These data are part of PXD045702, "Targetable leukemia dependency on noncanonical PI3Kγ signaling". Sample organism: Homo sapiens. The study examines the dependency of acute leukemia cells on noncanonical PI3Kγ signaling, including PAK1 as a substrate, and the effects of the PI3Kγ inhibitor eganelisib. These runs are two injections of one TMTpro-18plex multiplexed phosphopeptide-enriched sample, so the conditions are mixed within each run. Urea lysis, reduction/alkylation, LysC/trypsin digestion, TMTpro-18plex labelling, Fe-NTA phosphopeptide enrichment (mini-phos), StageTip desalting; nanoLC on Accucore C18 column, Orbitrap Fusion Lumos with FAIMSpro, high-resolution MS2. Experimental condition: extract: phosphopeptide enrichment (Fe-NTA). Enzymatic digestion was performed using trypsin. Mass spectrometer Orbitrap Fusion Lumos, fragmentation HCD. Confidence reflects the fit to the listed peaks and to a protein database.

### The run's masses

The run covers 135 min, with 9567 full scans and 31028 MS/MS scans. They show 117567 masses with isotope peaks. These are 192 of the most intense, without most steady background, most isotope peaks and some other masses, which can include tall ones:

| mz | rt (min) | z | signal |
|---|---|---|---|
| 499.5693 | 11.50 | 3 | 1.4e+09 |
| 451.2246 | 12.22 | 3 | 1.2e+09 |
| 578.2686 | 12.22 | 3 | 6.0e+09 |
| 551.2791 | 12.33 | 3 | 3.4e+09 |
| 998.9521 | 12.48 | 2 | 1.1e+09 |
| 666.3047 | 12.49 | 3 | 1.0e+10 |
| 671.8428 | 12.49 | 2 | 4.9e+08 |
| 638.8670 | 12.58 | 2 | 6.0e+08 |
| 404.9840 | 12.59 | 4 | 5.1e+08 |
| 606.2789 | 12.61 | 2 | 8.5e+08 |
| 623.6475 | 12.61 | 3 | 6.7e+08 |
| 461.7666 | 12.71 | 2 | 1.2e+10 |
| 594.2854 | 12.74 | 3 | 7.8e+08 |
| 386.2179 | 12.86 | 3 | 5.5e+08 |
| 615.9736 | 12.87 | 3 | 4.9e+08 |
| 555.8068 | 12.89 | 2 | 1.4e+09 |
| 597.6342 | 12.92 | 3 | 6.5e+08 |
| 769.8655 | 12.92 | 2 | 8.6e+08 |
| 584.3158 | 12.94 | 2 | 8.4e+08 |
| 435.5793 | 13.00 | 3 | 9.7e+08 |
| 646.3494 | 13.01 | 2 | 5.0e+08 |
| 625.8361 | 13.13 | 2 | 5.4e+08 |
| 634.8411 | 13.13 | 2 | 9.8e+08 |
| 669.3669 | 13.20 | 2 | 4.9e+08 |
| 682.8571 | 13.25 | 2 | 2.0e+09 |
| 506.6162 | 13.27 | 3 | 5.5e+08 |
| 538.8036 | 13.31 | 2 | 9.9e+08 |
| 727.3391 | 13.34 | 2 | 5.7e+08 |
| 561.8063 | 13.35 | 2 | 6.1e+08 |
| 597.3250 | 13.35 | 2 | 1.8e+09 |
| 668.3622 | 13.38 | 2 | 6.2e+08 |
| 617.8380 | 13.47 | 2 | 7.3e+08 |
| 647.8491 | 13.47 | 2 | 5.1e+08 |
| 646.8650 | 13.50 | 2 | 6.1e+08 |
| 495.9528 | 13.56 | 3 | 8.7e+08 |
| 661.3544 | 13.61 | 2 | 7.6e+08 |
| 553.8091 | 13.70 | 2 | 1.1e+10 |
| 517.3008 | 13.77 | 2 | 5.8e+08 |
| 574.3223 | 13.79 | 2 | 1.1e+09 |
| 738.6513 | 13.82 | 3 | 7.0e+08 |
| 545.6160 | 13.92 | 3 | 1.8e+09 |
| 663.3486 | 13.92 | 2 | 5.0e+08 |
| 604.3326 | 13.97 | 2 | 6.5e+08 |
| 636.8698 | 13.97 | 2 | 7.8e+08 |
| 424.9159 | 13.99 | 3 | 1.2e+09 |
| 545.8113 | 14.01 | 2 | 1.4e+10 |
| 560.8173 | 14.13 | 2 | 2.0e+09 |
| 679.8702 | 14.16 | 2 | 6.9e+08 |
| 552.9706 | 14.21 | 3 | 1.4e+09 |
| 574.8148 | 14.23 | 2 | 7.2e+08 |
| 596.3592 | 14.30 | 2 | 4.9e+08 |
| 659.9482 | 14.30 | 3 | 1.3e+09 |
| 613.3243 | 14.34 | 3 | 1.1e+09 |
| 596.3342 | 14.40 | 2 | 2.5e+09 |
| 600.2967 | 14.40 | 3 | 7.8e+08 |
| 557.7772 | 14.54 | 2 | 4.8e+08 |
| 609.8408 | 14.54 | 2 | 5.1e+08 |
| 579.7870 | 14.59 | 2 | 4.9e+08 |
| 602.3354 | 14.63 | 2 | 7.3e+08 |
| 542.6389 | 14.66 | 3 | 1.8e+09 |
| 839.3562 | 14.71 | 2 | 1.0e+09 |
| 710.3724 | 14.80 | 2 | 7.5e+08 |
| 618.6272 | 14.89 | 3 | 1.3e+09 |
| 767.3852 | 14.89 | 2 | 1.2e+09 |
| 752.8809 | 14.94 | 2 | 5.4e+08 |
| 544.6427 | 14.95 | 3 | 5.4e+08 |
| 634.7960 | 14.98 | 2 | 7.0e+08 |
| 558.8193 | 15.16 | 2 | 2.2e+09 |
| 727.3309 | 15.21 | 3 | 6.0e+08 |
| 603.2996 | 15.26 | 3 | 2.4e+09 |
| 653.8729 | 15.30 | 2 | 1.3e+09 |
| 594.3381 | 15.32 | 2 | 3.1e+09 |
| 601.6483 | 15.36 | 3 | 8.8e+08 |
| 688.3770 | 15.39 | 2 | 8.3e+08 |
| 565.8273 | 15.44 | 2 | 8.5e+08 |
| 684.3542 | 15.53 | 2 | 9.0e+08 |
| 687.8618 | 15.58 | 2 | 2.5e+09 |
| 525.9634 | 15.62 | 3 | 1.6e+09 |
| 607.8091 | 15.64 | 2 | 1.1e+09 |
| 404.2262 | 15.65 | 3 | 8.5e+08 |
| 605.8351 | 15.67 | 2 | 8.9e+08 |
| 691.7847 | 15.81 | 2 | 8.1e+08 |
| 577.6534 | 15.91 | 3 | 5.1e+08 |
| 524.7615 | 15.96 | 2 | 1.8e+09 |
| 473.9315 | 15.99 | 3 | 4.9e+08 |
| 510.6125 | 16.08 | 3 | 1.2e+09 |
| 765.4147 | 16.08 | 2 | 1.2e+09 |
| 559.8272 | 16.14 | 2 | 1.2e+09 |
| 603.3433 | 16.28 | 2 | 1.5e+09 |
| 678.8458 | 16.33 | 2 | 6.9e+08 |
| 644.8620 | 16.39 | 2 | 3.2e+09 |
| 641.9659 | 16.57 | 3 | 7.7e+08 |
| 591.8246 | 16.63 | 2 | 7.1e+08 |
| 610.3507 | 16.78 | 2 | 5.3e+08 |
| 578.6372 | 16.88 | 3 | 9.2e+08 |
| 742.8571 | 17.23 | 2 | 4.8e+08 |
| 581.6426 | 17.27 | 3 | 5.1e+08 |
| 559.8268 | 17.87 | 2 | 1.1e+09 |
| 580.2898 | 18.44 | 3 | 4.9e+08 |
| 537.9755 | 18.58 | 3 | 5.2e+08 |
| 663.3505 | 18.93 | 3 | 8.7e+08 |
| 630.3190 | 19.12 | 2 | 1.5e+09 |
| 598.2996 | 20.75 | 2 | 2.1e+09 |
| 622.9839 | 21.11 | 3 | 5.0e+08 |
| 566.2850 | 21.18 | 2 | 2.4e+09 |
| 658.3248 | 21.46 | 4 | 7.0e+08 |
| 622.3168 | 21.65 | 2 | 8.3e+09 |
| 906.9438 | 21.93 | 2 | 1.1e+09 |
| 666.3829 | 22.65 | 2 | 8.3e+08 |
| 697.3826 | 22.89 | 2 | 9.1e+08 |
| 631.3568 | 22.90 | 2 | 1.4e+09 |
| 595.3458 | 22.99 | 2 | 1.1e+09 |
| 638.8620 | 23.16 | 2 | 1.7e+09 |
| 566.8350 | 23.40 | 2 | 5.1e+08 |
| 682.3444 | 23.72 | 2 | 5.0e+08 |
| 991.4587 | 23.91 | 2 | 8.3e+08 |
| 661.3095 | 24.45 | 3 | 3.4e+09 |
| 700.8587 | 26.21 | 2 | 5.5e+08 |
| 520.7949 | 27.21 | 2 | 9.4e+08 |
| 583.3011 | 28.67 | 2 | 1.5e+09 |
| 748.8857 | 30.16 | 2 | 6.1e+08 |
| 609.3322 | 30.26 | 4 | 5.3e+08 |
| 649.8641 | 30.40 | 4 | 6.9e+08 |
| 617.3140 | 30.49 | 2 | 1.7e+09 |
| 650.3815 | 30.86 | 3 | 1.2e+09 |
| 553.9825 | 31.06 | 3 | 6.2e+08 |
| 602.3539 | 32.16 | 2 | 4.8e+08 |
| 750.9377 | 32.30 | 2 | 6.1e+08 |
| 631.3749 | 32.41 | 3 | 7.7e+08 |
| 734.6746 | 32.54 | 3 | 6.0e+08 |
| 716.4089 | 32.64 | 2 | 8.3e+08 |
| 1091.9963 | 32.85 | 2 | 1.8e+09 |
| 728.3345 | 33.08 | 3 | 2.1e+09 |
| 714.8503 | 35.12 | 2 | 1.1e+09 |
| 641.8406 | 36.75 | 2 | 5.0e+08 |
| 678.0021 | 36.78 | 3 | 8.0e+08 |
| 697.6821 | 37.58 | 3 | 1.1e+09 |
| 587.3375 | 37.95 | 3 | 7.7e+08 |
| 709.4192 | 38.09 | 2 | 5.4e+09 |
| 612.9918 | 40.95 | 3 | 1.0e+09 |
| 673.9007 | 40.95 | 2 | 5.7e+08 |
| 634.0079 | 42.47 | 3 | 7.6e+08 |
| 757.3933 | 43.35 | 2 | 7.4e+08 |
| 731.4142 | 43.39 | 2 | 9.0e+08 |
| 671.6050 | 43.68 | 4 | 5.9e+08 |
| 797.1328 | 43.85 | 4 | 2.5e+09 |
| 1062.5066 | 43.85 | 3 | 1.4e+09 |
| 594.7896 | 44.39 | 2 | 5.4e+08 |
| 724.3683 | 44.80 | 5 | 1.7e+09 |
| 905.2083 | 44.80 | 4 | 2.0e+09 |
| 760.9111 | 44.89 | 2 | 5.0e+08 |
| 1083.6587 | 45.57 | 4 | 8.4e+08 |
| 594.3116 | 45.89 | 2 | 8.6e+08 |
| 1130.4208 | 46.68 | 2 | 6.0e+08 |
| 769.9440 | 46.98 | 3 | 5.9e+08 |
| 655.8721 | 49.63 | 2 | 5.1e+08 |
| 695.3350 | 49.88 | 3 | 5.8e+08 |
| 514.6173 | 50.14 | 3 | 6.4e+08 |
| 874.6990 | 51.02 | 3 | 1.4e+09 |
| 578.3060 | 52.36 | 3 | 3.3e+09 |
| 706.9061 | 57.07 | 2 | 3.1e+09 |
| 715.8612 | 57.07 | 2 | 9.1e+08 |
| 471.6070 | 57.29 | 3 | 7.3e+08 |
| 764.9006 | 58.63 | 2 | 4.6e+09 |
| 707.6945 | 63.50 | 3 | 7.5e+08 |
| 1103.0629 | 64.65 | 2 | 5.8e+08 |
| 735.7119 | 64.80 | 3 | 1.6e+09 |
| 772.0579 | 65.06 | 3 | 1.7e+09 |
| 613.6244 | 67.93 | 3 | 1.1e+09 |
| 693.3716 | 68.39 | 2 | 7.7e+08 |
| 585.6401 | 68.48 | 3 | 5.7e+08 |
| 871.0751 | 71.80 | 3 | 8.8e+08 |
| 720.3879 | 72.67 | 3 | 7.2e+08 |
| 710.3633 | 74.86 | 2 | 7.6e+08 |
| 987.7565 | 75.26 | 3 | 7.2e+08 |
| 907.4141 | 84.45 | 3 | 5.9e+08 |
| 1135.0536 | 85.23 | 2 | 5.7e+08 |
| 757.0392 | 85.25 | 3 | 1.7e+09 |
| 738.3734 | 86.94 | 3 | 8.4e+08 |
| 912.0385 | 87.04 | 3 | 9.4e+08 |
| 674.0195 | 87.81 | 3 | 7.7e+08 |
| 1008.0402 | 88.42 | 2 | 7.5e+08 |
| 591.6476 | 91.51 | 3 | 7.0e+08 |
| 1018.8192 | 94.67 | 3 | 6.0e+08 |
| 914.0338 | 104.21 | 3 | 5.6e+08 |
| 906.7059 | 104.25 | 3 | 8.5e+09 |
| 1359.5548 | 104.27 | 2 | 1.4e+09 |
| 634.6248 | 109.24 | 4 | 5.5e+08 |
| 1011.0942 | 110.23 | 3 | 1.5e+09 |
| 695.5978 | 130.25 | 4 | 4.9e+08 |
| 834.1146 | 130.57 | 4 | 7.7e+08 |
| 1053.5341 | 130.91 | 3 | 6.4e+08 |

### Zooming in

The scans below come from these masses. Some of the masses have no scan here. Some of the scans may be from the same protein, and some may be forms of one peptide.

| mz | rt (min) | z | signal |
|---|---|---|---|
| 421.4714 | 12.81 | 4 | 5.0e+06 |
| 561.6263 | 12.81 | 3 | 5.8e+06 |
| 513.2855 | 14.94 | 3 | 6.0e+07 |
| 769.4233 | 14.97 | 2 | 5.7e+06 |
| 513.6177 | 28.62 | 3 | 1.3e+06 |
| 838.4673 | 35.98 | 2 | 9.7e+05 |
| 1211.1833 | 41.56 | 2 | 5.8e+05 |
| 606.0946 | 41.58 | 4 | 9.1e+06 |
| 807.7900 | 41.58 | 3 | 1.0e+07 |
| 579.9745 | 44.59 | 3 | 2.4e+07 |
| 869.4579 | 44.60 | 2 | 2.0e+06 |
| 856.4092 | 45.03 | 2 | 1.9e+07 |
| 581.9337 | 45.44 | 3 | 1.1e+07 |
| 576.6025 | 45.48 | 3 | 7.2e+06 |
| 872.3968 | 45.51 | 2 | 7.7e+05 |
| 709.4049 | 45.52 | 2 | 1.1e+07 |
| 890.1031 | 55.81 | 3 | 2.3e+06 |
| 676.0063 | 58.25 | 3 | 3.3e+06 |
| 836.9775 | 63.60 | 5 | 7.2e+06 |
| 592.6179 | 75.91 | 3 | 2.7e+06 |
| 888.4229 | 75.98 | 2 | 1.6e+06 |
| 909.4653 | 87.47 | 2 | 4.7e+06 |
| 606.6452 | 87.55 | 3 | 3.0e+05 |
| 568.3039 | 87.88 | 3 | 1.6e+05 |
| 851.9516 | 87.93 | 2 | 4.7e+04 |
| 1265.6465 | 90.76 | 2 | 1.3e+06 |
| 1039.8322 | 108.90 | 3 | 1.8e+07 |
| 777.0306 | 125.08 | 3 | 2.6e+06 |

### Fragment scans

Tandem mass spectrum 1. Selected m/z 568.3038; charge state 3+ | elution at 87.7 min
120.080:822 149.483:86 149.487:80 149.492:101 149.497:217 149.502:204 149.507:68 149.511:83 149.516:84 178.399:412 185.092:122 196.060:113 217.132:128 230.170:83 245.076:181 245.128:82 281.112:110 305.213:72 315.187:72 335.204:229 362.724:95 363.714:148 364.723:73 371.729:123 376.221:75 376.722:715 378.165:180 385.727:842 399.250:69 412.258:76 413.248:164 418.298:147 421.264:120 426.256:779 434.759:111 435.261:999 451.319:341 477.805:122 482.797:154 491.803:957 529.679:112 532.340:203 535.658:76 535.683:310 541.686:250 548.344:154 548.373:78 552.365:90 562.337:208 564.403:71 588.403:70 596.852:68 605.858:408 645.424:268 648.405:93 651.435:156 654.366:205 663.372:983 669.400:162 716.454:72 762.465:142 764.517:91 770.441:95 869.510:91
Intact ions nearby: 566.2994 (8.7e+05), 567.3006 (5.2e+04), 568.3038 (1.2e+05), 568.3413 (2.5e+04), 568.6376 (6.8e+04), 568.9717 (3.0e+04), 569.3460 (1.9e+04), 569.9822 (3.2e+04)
Peak annotations:
y2 +FD	281.112
y3 +P	378.165
b1 +[+304.2071]-I	418.298
b2 +N	532.340
b3 +H	669.400
b3++	335.204
b4 +T	770.441
b4++	385.727
b5 +V	869.510
b5++	435.261
b6++ +I	491.803
b7++ +L	548.344
b8++ +D	605.858
b9++ +D	663.372
b4-H2O++	376.722
b5-H2O++	426.256
b6-H2O++	482.797
b8-H2O++	596.852
b9-H2O++	654.366
internal PF-CO	217.132
internal PF	245.128
F immonium	120.080
cleaved tag	305.213
Possible identities:
  [+304.2071]-INHTVILDDPFD: 0.99

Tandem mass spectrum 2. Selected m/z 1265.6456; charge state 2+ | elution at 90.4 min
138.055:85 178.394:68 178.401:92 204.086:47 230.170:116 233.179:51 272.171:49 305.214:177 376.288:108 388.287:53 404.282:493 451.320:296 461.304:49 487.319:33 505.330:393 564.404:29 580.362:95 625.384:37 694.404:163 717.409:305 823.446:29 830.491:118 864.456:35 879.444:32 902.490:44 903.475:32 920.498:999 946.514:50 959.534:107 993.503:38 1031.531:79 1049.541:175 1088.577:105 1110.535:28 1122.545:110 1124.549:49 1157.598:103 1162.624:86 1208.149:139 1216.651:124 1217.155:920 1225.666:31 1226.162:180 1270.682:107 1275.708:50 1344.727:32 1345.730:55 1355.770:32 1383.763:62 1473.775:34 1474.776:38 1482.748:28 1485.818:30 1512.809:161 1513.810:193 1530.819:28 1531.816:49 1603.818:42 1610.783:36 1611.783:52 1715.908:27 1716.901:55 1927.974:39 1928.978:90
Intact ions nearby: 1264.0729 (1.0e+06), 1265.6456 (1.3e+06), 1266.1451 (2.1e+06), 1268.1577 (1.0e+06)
Peak annotations:
y1 +K[+304.2071]	451.320
y2 +E	580.362
y3 +N	694.404
y4 +E	823.446
y5 +P	920.498
y6 +E	1049.541
y7 +L	1162.624
y8 +L	1275.708
b1 +[+304.2071]-V	404.282
b2 +T	505.330
b4 +PD	717.409
b5 +I	830.491
b6 +E	959.534
b7 +E	1088.577
b11	1610.783
y5-H2O	902.490
y5-NH3	903.475
y6-H2O	1031.531
y9-H3PO4	1344.727
y10-H3PO4	1473.775
y12-H3PO4	1715.908
y14-H3PO4	1927.974
b2-H2O	487.319
b8-H3PO4	1157.598
b9-H3PO4	1270.682
b10-H3PO4	1383.763
b11-H3PO4	1512.809
a1	376.288
parent-H3PO4++	1216.651
cleaved tag	305.214
y10-H3PO4 iso1	1474.776
b11-H3PO4 iso1	1513.810
b11 iso1	1611.783
y12-H3PO4 iso1	1716.901
Possible identities:
  [+304.2071]-VTPDIEES[+79.9663]LLEPENEK[+304.2071]: 0.99

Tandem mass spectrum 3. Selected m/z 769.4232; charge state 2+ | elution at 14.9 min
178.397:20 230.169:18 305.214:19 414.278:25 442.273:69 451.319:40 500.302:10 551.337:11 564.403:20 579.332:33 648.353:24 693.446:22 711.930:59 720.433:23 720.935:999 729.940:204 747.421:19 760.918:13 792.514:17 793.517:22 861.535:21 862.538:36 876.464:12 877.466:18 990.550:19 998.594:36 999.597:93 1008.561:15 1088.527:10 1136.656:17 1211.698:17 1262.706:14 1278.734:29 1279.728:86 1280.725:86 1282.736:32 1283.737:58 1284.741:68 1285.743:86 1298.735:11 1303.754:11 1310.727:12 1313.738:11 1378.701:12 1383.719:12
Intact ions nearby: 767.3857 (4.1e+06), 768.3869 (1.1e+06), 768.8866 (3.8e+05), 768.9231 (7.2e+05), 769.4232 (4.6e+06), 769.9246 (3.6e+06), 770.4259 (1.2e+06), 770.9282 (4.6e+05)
Peak annotations:
y1 +K[+304.2071]	451.319
y2 +I	564.403
y3 +E	693.446
y4 +V	792.514
b1 +[+304.2071]-H	442.273
b2 +H	579.332
y5-H3PO4	861.535
y6-H3PO4	998.594
b3-H3PO4	648.353
b4-H3PO4	747.421
b5-H3PO4	876.464
a1	414.278
a2	551.337
parent-H3PO4++	720.433
cleaved tag	305.214
Possible identities:
  [+304.2071]-HHS[+79.9663]VEIK[+304.2071]: 0.99

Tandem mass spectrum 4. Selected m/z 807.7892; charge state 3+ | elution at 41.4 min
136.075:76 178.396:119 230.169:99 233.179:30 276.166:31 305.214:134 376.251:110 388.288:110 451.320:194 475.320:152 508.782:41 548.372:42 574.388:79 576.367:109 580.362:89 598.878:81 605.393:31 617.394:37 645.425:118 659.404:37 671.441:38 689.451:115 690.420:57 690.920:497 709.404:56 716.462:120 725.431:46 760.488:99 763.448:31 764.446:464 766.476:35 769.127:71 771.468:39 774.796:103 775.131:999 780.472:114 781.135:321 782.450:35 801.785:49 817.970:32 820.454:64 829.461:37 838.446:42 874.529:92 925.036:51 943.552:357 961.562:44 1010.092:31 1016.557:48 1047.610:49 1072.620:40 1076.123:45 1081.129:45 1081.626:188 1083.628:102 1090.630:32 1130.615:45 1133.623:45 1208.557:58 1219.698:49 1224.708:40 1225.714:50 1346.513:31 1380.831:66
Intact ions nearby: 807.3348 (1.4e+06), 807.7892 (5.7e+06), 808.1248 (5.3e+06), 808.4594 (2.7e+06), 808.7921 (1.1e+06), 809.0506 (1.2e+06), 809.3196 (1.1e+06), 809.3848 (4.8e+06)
Peak annotations:
y1 +K[+304.2071]	451.320
y2 +E	580.362
y4 +PS	764.446
y5++ +K[+304.2071]	598.878
y7 +PS	1380.831
y7++	690.920
b1 +[+304.2071]-A	376.251
b2 +V	475.320
b3 +T	576.367
b4 +I	689.451
b5 +A	760.488
b6 +N	874.529
b10++	829.461
y8-H3PO4++	725.431
y9-H3PO4++	782.450
y10-H3PO4++	817.970
y12-H3PO4++	925.036
b4-H2O	671.441
b7-H3PO4	943.552
b10-H3PO4++	780.472
b10-H2O++	820.454
a3	548.372
parent-H3PO4+++	775.131
parent-H2O+++	801.785
internal PSK[+304.2071]	617.394
cleaved tag	305.214
Possible identities:
  [+304.2071]-AVTIANS[+79.9663]PSK[+304.2071]PSEK[+304.2071]: 0.99

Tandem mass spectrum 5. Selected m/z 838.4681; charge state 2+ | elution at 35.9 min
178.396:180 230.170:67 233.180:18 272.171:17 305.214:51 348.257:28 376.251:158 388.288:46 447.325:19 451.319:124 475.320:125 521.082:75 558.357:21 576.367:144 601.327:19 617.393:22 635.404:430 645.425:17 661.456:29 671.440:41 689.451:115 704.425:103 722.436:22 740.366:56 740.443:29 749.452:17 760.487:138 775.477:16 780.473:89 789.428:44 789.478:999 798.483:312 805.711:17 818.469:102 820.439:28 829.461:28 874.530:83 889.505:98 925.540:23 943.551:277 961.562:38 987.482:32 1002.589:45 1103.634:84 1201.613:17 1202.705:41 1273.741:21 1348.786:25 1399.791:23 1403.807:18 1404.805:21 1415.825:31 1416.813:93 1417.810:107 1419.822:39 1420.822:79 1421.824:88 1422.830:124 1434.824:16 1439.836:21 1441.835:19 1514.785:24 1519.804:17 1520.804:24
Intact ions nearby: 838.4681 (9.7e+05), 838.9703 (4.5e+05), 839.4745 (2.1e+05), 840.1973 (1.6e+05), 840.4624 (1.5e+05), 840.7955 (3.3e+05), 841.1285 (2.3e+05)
Relative to scan 4, the neutral mass is about 745.42 Da lighter. Shared peaks include that scan's b1, b2, b3, b4, b5, b6 and y1. Shifted by that mass: that scan's y7 to 635.404 (y3 here).
Peak annotations:
y1 +K[+304.2071]	451.319
y3 +PS	635.404
y6 +ANS[+79.9663]	987.482
y8 +TI	1201.613
b1 +[+304.2071]-A	376.251
b2 +V	475.320
b3 +T	576.367
b4 +I	689.451
b5 +A	760.487
b6 +N	874.530
y3-H2O	617.393
y4-H3PO4	704.425
y5-H3PO4	818.469
y6-H3PO4	889.505
y7-H3PO4	1002.589
y8-H3PO4	1103.634
y9-H3PO4	1202.705
b3-H2O	558.357
b4-H2O	671.440
b7-H3PO4	943.551
a1	348.257
a2	447.325
a4	661.456
parent-H3PO4++	789.478
parent-H2O++	829.461
cleaved tag	305.214
Possible identities:
  [+304.2071]-AVTIANS[+79.9663]PSK[+304.2071]: 0.98

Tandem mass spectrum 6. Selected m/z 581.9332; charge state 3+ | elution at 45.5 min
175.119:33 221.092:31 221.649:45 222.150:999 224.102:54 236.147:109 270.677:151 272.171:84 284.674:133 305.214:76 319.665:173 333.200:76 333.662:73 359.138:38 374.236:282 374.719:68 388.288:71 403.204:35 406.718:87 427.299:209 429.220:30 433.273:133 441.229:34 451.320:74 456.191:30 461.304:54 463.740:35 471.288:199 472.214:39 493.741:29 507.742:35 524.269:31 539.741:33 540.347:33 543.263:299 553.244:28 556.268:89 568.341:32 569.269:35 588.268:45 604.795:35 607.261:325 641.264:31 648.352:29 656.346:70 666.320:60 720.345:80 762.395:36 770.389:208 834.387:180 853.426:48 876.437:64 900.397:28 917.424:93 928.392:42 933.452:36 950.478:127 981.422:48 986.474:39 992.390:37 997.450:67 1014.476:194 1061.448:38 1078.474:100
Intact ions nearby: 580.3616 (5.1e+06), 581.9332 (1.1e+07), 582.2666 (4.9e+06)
Peak annotations:
y1 +R	175.119
y3 +NN	403.204
y5 +GM[+15.9949]	607.261
y6 +L	720.345
y7 +N	834.387
y8 +M[+15.9949]	981.422
y9 +P	1078.474
y9++	539.741
y10++ +P	588.268
b1 +[+304.2071]-S[+79.9663]	472.214
b2 +P	569.269
b3 +P	666.320
y5-CH4SO	543.263
y6-CH4SO	656.346
y7-CH4SO	770.389
y8-CH4SO	917.424
y9-CH4SO	1014.476
y9-NH3	1061.448
y9-CH4SO++	507.742
y10-CH4SO++	556.268
b2-H3PO4	471.288
b3-H3PO4	568.341
internal PM[+15.9949]N	359.138
internal PPM[+15.9949]N	456.191
internal PPPM[+15.9949]N	553.244
cleaved tag	305.214
Possible identities:
  [+304.2071]-S[+79.9663]PPPM[+15.9949]NLGM[+15.9949]NNR: 0.99

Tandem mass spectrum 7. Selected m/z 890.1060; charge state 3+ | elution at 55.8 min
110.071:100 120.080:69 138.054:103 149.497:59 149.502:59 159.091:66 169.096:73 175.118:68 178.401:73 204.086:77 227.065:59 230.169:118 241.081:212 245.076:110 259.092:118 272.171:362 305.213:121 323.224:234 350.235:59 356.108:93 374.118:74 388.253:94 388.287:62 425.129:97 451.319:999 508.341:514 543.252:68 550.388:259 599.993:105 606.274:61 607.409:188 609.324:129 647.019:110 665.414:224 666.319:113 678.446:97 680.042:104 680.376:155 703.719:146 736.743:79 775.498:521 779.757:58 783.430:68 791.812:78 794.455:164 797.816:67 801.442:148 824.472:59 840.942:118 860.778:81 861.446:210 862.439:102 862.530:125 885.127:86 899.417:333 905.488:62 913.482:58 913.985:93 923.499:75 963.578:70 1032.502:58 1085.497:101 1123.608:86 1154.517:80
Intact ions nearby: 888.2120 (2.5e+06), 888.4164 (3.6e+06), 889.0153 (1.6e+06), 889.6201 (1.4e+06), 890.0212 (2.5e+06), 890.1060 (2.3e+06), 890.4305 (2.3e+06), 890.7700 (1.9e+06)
Peak annotations:
y1 +K[+304.2071]	451.319
y2 +G	508.341
y3 +V	607.409
y4 +A	678.446
y5 +P	775.498
y5++	388.253
y6 +S	862.530
y7 +T	963.578
y8 +C[+57.0215]	1123.608
b6	899.417
b7 +W	1085.497
b6-H3PO4	801.442
b8-H2O	1154.517
W immonium	159.091
cleaved tag	305.213
Possible identities:
  [+304.2071]-SSS[+79.9663]GPVWSGASSAC[+57.0215]TSPAVGK[+304.2071]: 0.55
  [+304.2071]-SS[+79.9663]SGPVWSGASSAC[+57.0215]TSPAVGK[+304.2071]: 0.35
  [+304.2071]-S[+79.9663]SSGPVWSGASSAC[+57.0215]TSPAVGK[+304.2071]: 0.10
The fragments leave the site open.

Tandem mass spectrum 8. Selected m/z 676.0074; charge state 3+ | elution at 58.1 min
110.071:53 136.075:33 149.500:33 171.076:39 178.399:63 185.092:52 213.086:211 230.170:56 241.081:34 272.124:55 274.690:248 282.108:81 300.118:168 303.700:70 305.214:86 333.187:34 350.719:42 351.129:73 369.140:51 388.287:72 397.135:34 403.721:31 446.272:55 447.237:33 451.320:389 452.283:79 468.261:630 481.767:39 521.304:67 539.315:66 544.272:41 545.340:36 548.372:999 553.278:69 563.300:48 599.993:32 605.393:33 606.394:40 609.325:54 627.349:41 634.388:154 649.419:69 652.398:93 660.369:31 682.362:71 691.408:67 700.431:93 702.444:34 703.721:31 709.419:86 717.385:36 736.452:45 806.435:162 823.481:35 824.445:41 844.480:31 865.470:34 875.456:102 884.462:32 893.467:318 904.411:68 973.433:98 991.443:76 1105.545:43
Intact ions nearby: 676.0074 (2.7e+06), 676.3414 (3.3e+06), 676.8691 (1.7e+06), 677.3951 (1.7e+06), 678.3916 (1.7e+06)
Peak annotations:
y1 +K[+304.2071]	451.320
y2 +P	548.372
y2++	274.690
y3 +T	649.419
y4 +S	736.452
y5 +S	823.481
b1 +[+304.2071]-F	452.283
b2 +S	539.315
b3 +I	652.398
b4 +G	709.419
b5 +D	824.445
b6 +S[+79.9663]	991.443
b2-H2O	521.304
b3-H2O	634.388
b4-H2O	691.408
b5-H2O	806.435
b6-H3PO4	893.467
b6-H2O	973.433
b8-H3PO4	1105.545
internal PD-CO	185.092
internal PD	213.086
internal PDS-H2O	282.108
internal PDS	300.118
cleaved tag	305.214
Possible identities:
  [+304.2071]-FSIGDS[+79.9663]PDSSTPK[+304.2071]: 0.55
  [+304.2071]-FS[+79.9663]IGDSPDSSTPK[+304.2071]: 0.45
The fragments leave the site open.

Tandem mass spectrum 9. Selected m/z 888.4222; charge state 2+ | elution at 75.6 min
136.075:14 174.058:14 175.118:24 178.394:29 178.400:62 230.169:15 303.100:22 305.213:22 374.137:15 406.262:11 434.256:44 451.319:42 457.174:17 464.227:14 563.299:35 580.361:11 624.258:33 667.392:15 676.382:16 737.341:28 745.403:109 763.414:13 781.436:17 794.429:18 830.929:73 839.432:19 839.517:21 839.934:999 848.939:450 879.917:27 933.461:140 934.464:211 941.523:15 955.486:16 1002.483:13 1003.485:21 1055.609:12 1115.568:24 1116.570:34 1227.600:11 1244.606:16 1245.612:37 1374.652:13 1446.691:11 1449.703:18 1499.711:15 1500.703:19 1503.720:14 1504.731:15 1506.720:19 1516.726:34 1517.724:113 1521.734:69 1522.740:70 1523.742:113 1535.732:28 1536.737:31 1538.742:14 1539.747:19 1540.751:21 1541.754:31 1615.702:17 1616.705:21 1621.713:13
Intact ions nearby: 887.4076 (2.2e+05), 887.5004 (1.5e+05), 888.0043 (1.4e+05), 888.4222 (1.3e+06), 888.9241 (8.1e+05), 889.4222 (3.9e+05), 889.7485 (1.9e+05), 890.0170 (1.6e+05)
Peak annotations:
y1 +R	175.118
y4 +MAS	464.227
y5 +C[+57.0215]	624.258
y6 +L	737.341
y8 +PV	933.461
b1 +[+304.2071]-E	434.256
b2 +E	563.299
b3 +L	676.382
y9-H3PO4	1002.483
y10-H3PO4	1115.568
y11-H3PO4	1244.606
b4-H3PO4	745.403
b6-H3PO4	941.523
a1	406.262
parent-H3PO4++	839.432
cleaved tag	305.213
Possible identities:
  [+304.2071]-EELS[+79.9663]PVLC[+57.0215]MASR: 0.99

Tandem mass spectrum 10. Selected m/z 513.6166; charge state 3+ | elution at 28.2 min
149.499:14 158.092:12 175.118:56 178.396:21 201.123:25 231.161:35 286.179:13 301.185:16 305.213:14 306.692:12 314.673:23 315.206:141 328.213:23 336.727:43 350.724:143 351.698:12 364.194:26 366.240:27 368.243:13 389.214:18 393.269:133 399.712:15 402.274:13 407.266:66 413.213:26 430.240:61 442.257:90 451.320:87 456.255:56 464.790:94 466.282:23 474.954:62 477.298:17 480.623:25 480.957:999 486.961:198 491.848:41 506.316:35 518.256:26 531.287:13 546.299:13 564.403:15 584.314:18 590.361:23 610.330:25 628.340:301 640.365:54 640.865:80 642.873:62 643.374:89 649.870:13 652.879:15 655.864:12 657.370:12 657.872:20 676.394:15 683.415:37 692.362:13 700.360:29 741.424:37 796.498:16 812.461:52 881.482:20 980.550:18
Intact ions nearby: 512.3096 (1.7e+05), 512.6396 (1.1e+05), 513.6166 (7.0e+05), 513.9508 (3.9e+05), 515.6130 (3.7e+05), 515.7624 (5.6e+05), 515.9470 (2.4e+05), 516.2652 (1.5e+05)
Peak annotations:
y1 +R	175.118
y4 +PAS	430.240
y5 +T	531.287
y6 +P	628.340
y6++	314.673
y7 +L	741.424
y8 +A	812.461
b1++ +[+304.2071]-R	231.161
b3++ +VS[+79.9663]	364.194
b4++ +A	399.712
b5++ +L	456.255
y1-NH3	158.092
y4-NH3	413.213
y6-H2O	610.330
y9-H3PO4	881.482
y10-H3PO4	980.550
b3-H3PO4++	315.206
b4-H3PO4++	350.724
b5-H3PO4++	407.266
b7-H3PO4++	506.316
b7-H2O++	546.299
b9-H3PO4++	590.361
parent-H3PO4+++	480.957
cleaved tag	305.213
Possible identities:
  [+304.2071]-RVS[+79.9663]ALPTPASR: 0.99

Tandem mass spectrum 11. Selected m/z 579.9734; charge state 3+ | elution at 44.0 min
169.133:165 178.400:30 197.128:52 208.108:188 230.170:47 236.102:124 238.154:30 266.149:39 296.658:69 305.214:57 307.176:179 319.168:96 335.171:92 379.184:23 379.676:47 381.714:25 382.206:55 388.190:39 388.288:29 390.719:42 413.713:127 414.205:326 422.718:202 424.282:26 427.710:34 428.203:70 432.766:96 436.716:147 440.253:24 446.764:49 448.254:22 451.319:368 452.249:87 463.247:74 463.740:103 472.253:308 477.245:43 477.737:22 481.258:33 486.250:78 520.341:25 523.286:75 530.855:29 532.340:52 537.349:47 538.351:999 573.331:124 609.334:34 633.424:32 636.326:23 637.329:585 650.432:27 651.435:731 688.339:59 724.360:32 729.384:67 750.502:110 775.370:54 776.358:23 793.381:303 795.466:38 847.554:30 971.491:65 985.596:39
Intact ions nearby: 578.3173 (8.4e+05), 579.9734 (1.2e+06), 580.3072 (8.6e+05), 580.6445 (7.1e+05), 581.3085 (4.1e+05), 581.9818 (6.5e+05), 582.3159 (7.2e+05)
Peak annotations:
y1 +K[+304.2071]	451.319
y2 +S	538.351
y3 +L	651.435
y4 +V	750.502
y5 +P	847.554
y5++	424.282
b1 +[+304.2071]-M[+15.9949]	452.249
b2 +A	523.286
b3 +N	637.329
b4 +S	724.360
y2-H2O	520.341
y3-H2O	633.424
b3-CH4SO	573.331
b5-H3PO4	793.381
a3	609.334
internal PV-CO	169.133
internal PV	197.128
cleaved tag	305.214
Possible identities:
  [+304.2071]-M[+15.9949]ANSS[+79.9663]PVLSK[+304.2071]: 0.98

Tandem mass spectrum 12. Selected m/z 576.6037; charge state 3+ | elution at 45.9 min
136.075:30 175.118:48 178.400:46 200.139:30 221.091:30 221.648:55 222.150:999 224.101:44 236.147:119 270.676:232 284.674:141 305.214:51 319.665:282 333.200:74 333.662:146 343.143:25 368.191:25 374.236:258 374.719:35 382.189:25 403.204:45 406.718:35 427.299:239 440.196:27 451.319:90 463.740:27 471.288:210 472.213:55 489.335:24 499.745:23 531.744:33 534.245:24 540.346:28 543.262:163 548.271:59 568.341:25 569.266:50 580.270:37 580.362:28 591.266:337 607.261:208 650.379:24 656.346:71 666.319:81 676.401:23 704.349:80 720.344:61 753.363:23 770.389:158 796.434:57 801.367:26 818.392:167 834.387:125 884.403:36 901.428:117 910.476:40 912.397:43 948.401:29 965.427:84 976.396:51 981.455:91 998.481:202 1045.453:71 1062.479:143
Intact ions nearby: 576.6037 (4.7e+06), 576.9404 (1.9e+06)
Against scan 6, the neutral mass is about 15.99 Da lighter. The peaks in common include scan 6's b1, b2, b3, y1, y3, y5, y6 and y7. Shifted by that mass, divided by the ion's charge: scan 6's y8 to 965.427, y9 to 1062.479, y9++ to 531.744, y10++ to 580.270.
Peak annotations:
y1 +R	175.118
y3 +NN	403.204
y5 +GM[+15.9949]	607.261
y6 +L	720.344
y7 +N	834.387
y8 +M	965.427
y9 +P	1062.479
y9++	531.744
y10++ +P	580.270
b1 +[+304.2071]-S[+79.9663]	472.213
b2 +P	569.266
b3 +P	666.319
y5-CH4SO	543.262
y6-CH4SO	656.346
y7-CH4SO	770.389
y8-CH4SO	901.428
y8-NH3	948.401
y9-CH4SO	998.481
y9-NH3	1045.453
y9-CH4SO++	499.745
y10-CH4SO++	548.271
b2-H3PO4	471.288
b3-H3PO4	568.341
b5-H3PO4	796.434
b6-H3PO4	910.476
internal PMN	343.143
internal PPMN	440.196
cleaved tag	305.214
Possible identities:
  [+304.2071]-S[+79.9663]PPPMNLGM[+15.9949]NNR: 0.80
  [+304.2071]-S[+79.9663]PPPM[+15.9949]NLGMNNR: 0.15
The fragments leave the site open.

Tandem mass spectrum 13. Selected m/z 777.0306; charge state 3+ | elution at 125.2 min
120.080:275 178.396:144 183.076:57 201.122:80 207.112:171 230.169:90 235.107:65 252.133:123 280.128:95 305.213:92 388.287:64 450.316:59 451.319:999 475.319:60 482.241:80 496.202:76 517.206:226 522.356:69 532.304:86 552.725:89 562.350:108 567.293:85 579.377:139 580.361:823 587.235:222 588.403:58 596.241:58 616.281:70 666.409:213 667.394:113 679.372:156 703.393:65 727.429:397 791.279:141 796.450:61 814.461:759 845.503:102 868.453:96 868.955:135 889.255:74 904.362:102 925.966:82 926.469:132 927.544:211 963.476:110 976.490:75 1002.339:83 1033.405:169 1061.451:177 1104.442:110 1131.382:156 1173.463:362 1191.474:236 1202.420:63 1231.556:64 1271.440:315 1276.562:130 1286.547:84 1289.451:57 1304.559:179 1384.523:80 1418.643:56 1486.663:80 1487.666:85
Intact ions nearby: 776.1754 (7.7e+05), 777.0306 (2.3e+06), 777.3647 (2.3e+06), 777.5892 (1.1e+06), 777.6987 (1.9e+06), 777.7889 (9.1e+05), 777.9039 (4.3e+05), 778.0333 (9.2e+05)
Peak annotations: nothing assigned
Possible identities: unidentified

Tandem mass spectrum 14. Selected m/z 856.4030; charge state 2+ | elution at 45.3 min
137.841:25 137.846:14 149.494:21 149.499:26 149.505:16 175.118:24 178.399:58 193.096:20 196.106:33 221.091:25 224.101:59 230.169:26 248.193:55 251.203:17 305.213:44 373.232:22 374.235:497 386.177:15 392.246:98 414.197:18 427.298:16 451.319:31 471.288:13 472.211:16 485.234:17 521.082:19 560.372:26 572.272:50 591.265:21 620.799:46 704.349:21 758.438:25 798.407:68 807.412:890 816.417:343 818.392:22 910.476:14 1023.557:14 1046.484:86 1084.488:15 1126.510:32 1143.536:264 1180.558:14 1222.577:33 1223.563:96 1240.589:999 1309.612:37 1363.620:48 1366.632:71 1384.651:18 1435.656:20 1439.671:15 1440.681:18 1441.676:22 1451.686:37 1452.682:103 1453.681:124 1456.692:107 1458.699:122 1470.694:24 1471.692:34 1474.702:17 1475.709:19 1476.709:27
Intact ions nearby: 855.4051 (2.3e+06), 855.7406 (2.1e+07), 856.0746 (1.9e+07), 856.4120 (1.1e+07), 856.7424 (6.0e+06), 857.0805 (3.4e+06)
Relative to scan 6, the neutral mass is about 31.99 Da lighter. Shared peaks include that scan's b1 and y1. Moved by the same mass, divided by the ion's charge: scan 6's y9 to 1046.484, y10++ to 572.272.
Peak annotations:
y1 +R	175.118
y5	591.265
y6 +L	704.349
y7 +N	818.392
y9 +PM	1046.484
y10 +P	1143.536
y10++	572.272
y11 +P	1240.589
y11++	620.799
b1 +[+304.2071]-S[+79.9663]	472.211
y3-NH3	386.177
y10-NH3	1126.510
y11-NH3	1223.563
b2-H3PO4	471.288
b6-H3PO4	910.476
b7-H3PO4	1023.557
parent-H3PO4++	807.412
cleaved tag	305.213
Possible identities:
  [+304.2071]-S[+79.9663]PPPMNLGMNNR: 0.99

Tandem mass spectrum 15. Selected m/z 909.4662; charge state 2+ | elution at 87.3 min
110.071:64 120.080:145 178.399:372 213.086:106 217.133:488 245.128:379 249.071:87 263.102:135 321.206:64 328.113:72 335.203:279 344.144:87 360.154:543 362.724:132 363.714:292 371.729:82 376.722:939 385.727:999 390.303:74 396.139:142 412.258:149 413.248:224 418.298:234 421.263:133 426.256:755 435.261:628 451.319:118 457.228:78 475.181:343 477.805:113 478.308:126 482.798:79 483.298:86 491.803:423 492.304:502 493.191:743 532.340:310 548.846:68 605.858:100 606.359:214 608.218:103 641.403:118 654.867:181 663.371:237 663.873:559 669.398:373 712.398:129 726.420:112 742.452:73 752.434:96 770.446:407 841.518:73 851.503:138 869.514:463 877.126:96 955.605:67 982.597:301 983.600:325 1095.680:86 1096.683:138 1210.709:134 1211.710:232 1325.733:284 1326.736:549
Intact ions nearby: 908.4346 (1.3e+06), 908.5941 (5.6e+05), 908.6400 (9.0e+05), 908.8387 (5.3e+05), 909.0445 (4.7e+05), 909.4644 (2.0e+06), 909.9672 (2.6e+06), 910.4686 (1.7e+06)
Relative to scan 1, the neutral mass is about 115.03 Da heavier. Recurring here: scan 1's b1, b2, b3, b4, b5, b6++, b8++ and b9++. Shifted by that mass: that scan's y2 to 396.139 (y3 here), y3 to 493.191 (y4 here).
Peak annotations:
y2 +DD	249.071
y3 +F	396.139
y4 +P	493.191
y5 +D	608.218
b1 +[+304.2071]-I	418.298
b2 +N	532.340
b3 +H	669.398
b4 +T	770.446
b5 +V	869.514
b6 +I	982.597
b6++	491.803
b7 +L	1095.680
b8 +D	1210.709
b8++	605.858
b9 +D	1325.733
b9++	663.371
y4-H2O	475.181
b4-H2O	752.434
b5-H2O	851.503
b6-H2O++	482.798
a1	390.303
a3	641.403
a4	742.452
a5	841.518
internal DDP	328.113
internal LDD	344.144
internal DPF	360.154
internal ILDD	457.228
H immonium	110.071
F immonium	120.080
b6-H2O++ iso1	483.298
b6++ iso1	492.304
b6 iso1	983.600
Possible identities:
  [+304.2071]-INHTVILDDPFDD: 0.99

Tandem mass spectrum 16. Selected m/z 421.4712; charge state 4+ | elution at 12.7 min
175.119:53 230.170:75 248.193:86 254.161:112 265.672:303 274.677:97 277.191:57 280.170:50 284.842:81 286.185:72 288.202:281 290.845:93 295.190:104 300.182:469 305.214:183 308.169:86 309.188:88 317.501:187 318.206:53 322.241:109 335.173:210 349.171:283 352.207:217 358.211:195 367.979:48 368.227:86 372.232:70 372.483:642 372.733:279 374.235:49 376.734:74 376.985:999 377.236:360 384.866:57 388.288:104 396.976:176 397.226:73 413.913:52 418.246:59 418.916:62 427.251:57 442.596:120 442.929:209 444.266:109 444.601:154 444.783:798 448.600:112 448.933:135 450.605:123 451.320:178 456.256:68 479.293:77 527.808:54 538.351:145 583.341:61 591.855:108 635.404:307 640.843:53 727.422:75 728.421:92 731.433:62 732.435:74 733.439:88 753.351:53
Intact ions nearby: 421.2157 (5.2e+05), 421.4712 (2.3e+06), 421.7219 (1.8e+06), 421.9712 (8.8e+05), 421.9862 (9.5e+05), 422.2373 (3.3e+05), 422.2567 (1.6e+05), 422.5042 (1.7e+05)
Peak annotations:
y1 +K[+304.2071]	451.320
y2 +S	538.351
y3 +P	635.404
y3++	318.206
y5++ +PR	444.783
y6-H3PO4++	479.293
b2-H3PO4++	265.672
b3-H3PO4++	349.171
parent-H3PO4++++	396.976
cleaved tag	305.214
parent-H3PO4++++ iso1	397.226
Possible identities:
  [+304.2071]-S[+79.9663]RS[+79.9663]PRPSK[+304.2071]: 0.99

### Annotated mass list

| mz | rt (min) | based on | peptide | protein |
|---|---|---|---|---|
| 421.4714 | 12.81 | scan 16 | [+304.2071]-S[+79.9663]RS[+79.9663]PRPSK[+304.2071] | CWC25 |
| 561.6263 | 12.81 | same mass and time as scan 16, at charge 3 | [+304.2071]-S[+79.9663]RS[+79.9663]PRPSK[+304.2071] | CWC25 |
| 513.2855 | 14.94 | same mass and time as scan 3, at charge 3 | [+304.2071]-HHS[+79.9663]VEIK[+304.2071] | SAFB2 |
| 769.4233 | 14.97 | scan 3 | [+304.2071]-HHS[+79.9663]VEIK[+304.2071] | SAFB2 |
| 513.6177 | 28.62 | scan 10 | [+304.2071]-RVS[+79.9663]ALPTPASR | GTSE1 |
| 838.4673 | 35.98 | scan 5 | [+304.2071]-AVTIANS[+79.9663]PSK[+304.2071] | SRFBP1 |
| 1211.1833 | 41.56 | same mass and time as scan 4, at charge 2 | [+304.2071]-AVTIANS[+79.9663]PSK[+304.2071]PSEK[+304.2071] | SRFBP1 |
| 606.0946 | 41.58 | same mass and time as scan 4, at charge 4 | [+304.2071]-AVTIANS[+79.9663]PSK[+304.2071]PSEK[+304.2071] | SRFBP1 |
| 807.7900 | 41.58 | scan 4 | [+304.2071]-AVTIANS[+79.9663]PSK[+304.2071]PSEK[+304.2071] | SRFBP1 |
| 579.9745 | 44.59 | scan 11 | [+304.2071]-M[+15.9949]ANSS[+79.9663]PVLSK[+304.2071] | CWC25 |
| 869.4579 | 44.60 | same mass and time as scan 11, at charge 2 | [+304.2071]-M[+15.9949]ANSS[+79.9663]PVLSK[+304.2071] | CWC25 |
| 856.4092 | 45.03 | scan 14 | [+304.2071]-S[+79.9663]PPPMNLGMNNR | MEF2C |
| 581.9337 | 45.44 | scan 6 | [+304.2071]-S[+79.9663]PPPM[+15.9949]NLGM[+15.9949]NNR | MEF2C |
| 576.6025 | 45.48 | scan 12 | [+304.2071]-S[+79.9663]PPPMNLGM[+15.9949]NNR (site uncertain) | MEF2C |
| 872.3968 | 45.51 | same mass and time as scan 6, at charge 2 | [+304.2071]-S[+79.9663]PPPM[+15.9949]NLGM[+15.9949]NNR | MEF2C |
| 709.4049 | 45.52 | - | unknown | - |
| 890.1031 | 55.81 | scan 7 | [+304.2071]-SSS[+79.9663]GPVWSGASSAC[+57.0215]TSPAVGK[+304.2071] (site uncertain) | GTSE1 |
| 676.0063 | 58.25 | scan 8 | [+304.2071]-FSIGDS[+79.9663]PDSSTPK[+304.2071] (site uncertain) | GTSE1 |
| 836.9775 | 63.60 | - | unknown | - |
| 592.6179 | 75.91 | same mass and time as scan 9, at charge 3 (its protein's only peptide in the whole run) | [+304.2071]-EELS[+79.9663]PVLC[+57.0215]MASR | PLAGL2 (rests on one peptide) |
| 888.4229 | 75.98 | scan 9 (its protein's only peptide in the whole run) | [+304.2071]-EELS[+79.9663]PVLC[+57.0215]MASR | PLAGL2 (rests on one peptide) |
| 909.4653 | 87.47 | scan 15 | [+304.2071]-INHTVILDDPFDD | PPIL4 |
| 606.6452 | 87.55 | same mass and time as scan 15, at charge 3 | [+304.2071]-INHTVILDDPFDD | PPIL4 |
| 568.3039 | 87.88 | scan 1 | [+304.2071]-INHTVILDDPFD | PPIL4 |
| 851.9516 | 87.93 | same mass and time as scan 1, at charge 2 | [+304.2071]-INHTVILDDPFD | PPIL4 |
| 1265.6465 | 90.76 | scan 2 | [+304.2071]-VTPDIEES[+79.9663]LLEPENEK[+304.2071] | SAFB2 |
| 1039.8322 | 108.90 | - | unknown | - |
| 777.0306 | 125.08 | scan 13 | unknown | - |

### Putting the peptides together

- Scans 1 and 15: 2 peptides of Peptidyl-prolyl cis-trans isomerase-like 4 (PPIL4, Q8WUA2). These scans cover residues 156-168 of its 492 residues.
- Scans 2 and 3: 2 peptides of Scaffold attachment factor B2 (SAFB2, Q14151). These scans cover residues 200-215 and 511-517 of its 953 residues.
- Scans 4 and 5: 2 peptides of Serum response factor-binding protein 1 (SRFBP1, Q8NEF9). These scans cover residues 197-210 of its 429 residues.
- Scans 7, 8 and 10: 3 peptides of G2 and S phase-expressed protein 1 (GTSE1, Q9NYZ3). These scans cover residues 330-350, 475-487 and 526-536 of its 739 residues.
- Scans 11 and 16: 2 peptides of Pre-mRNA-splicing factor CWC25 homolog (CWC25, Q9NXE8). These scans cover residues 214-223 and 293-300 of its 425 residues.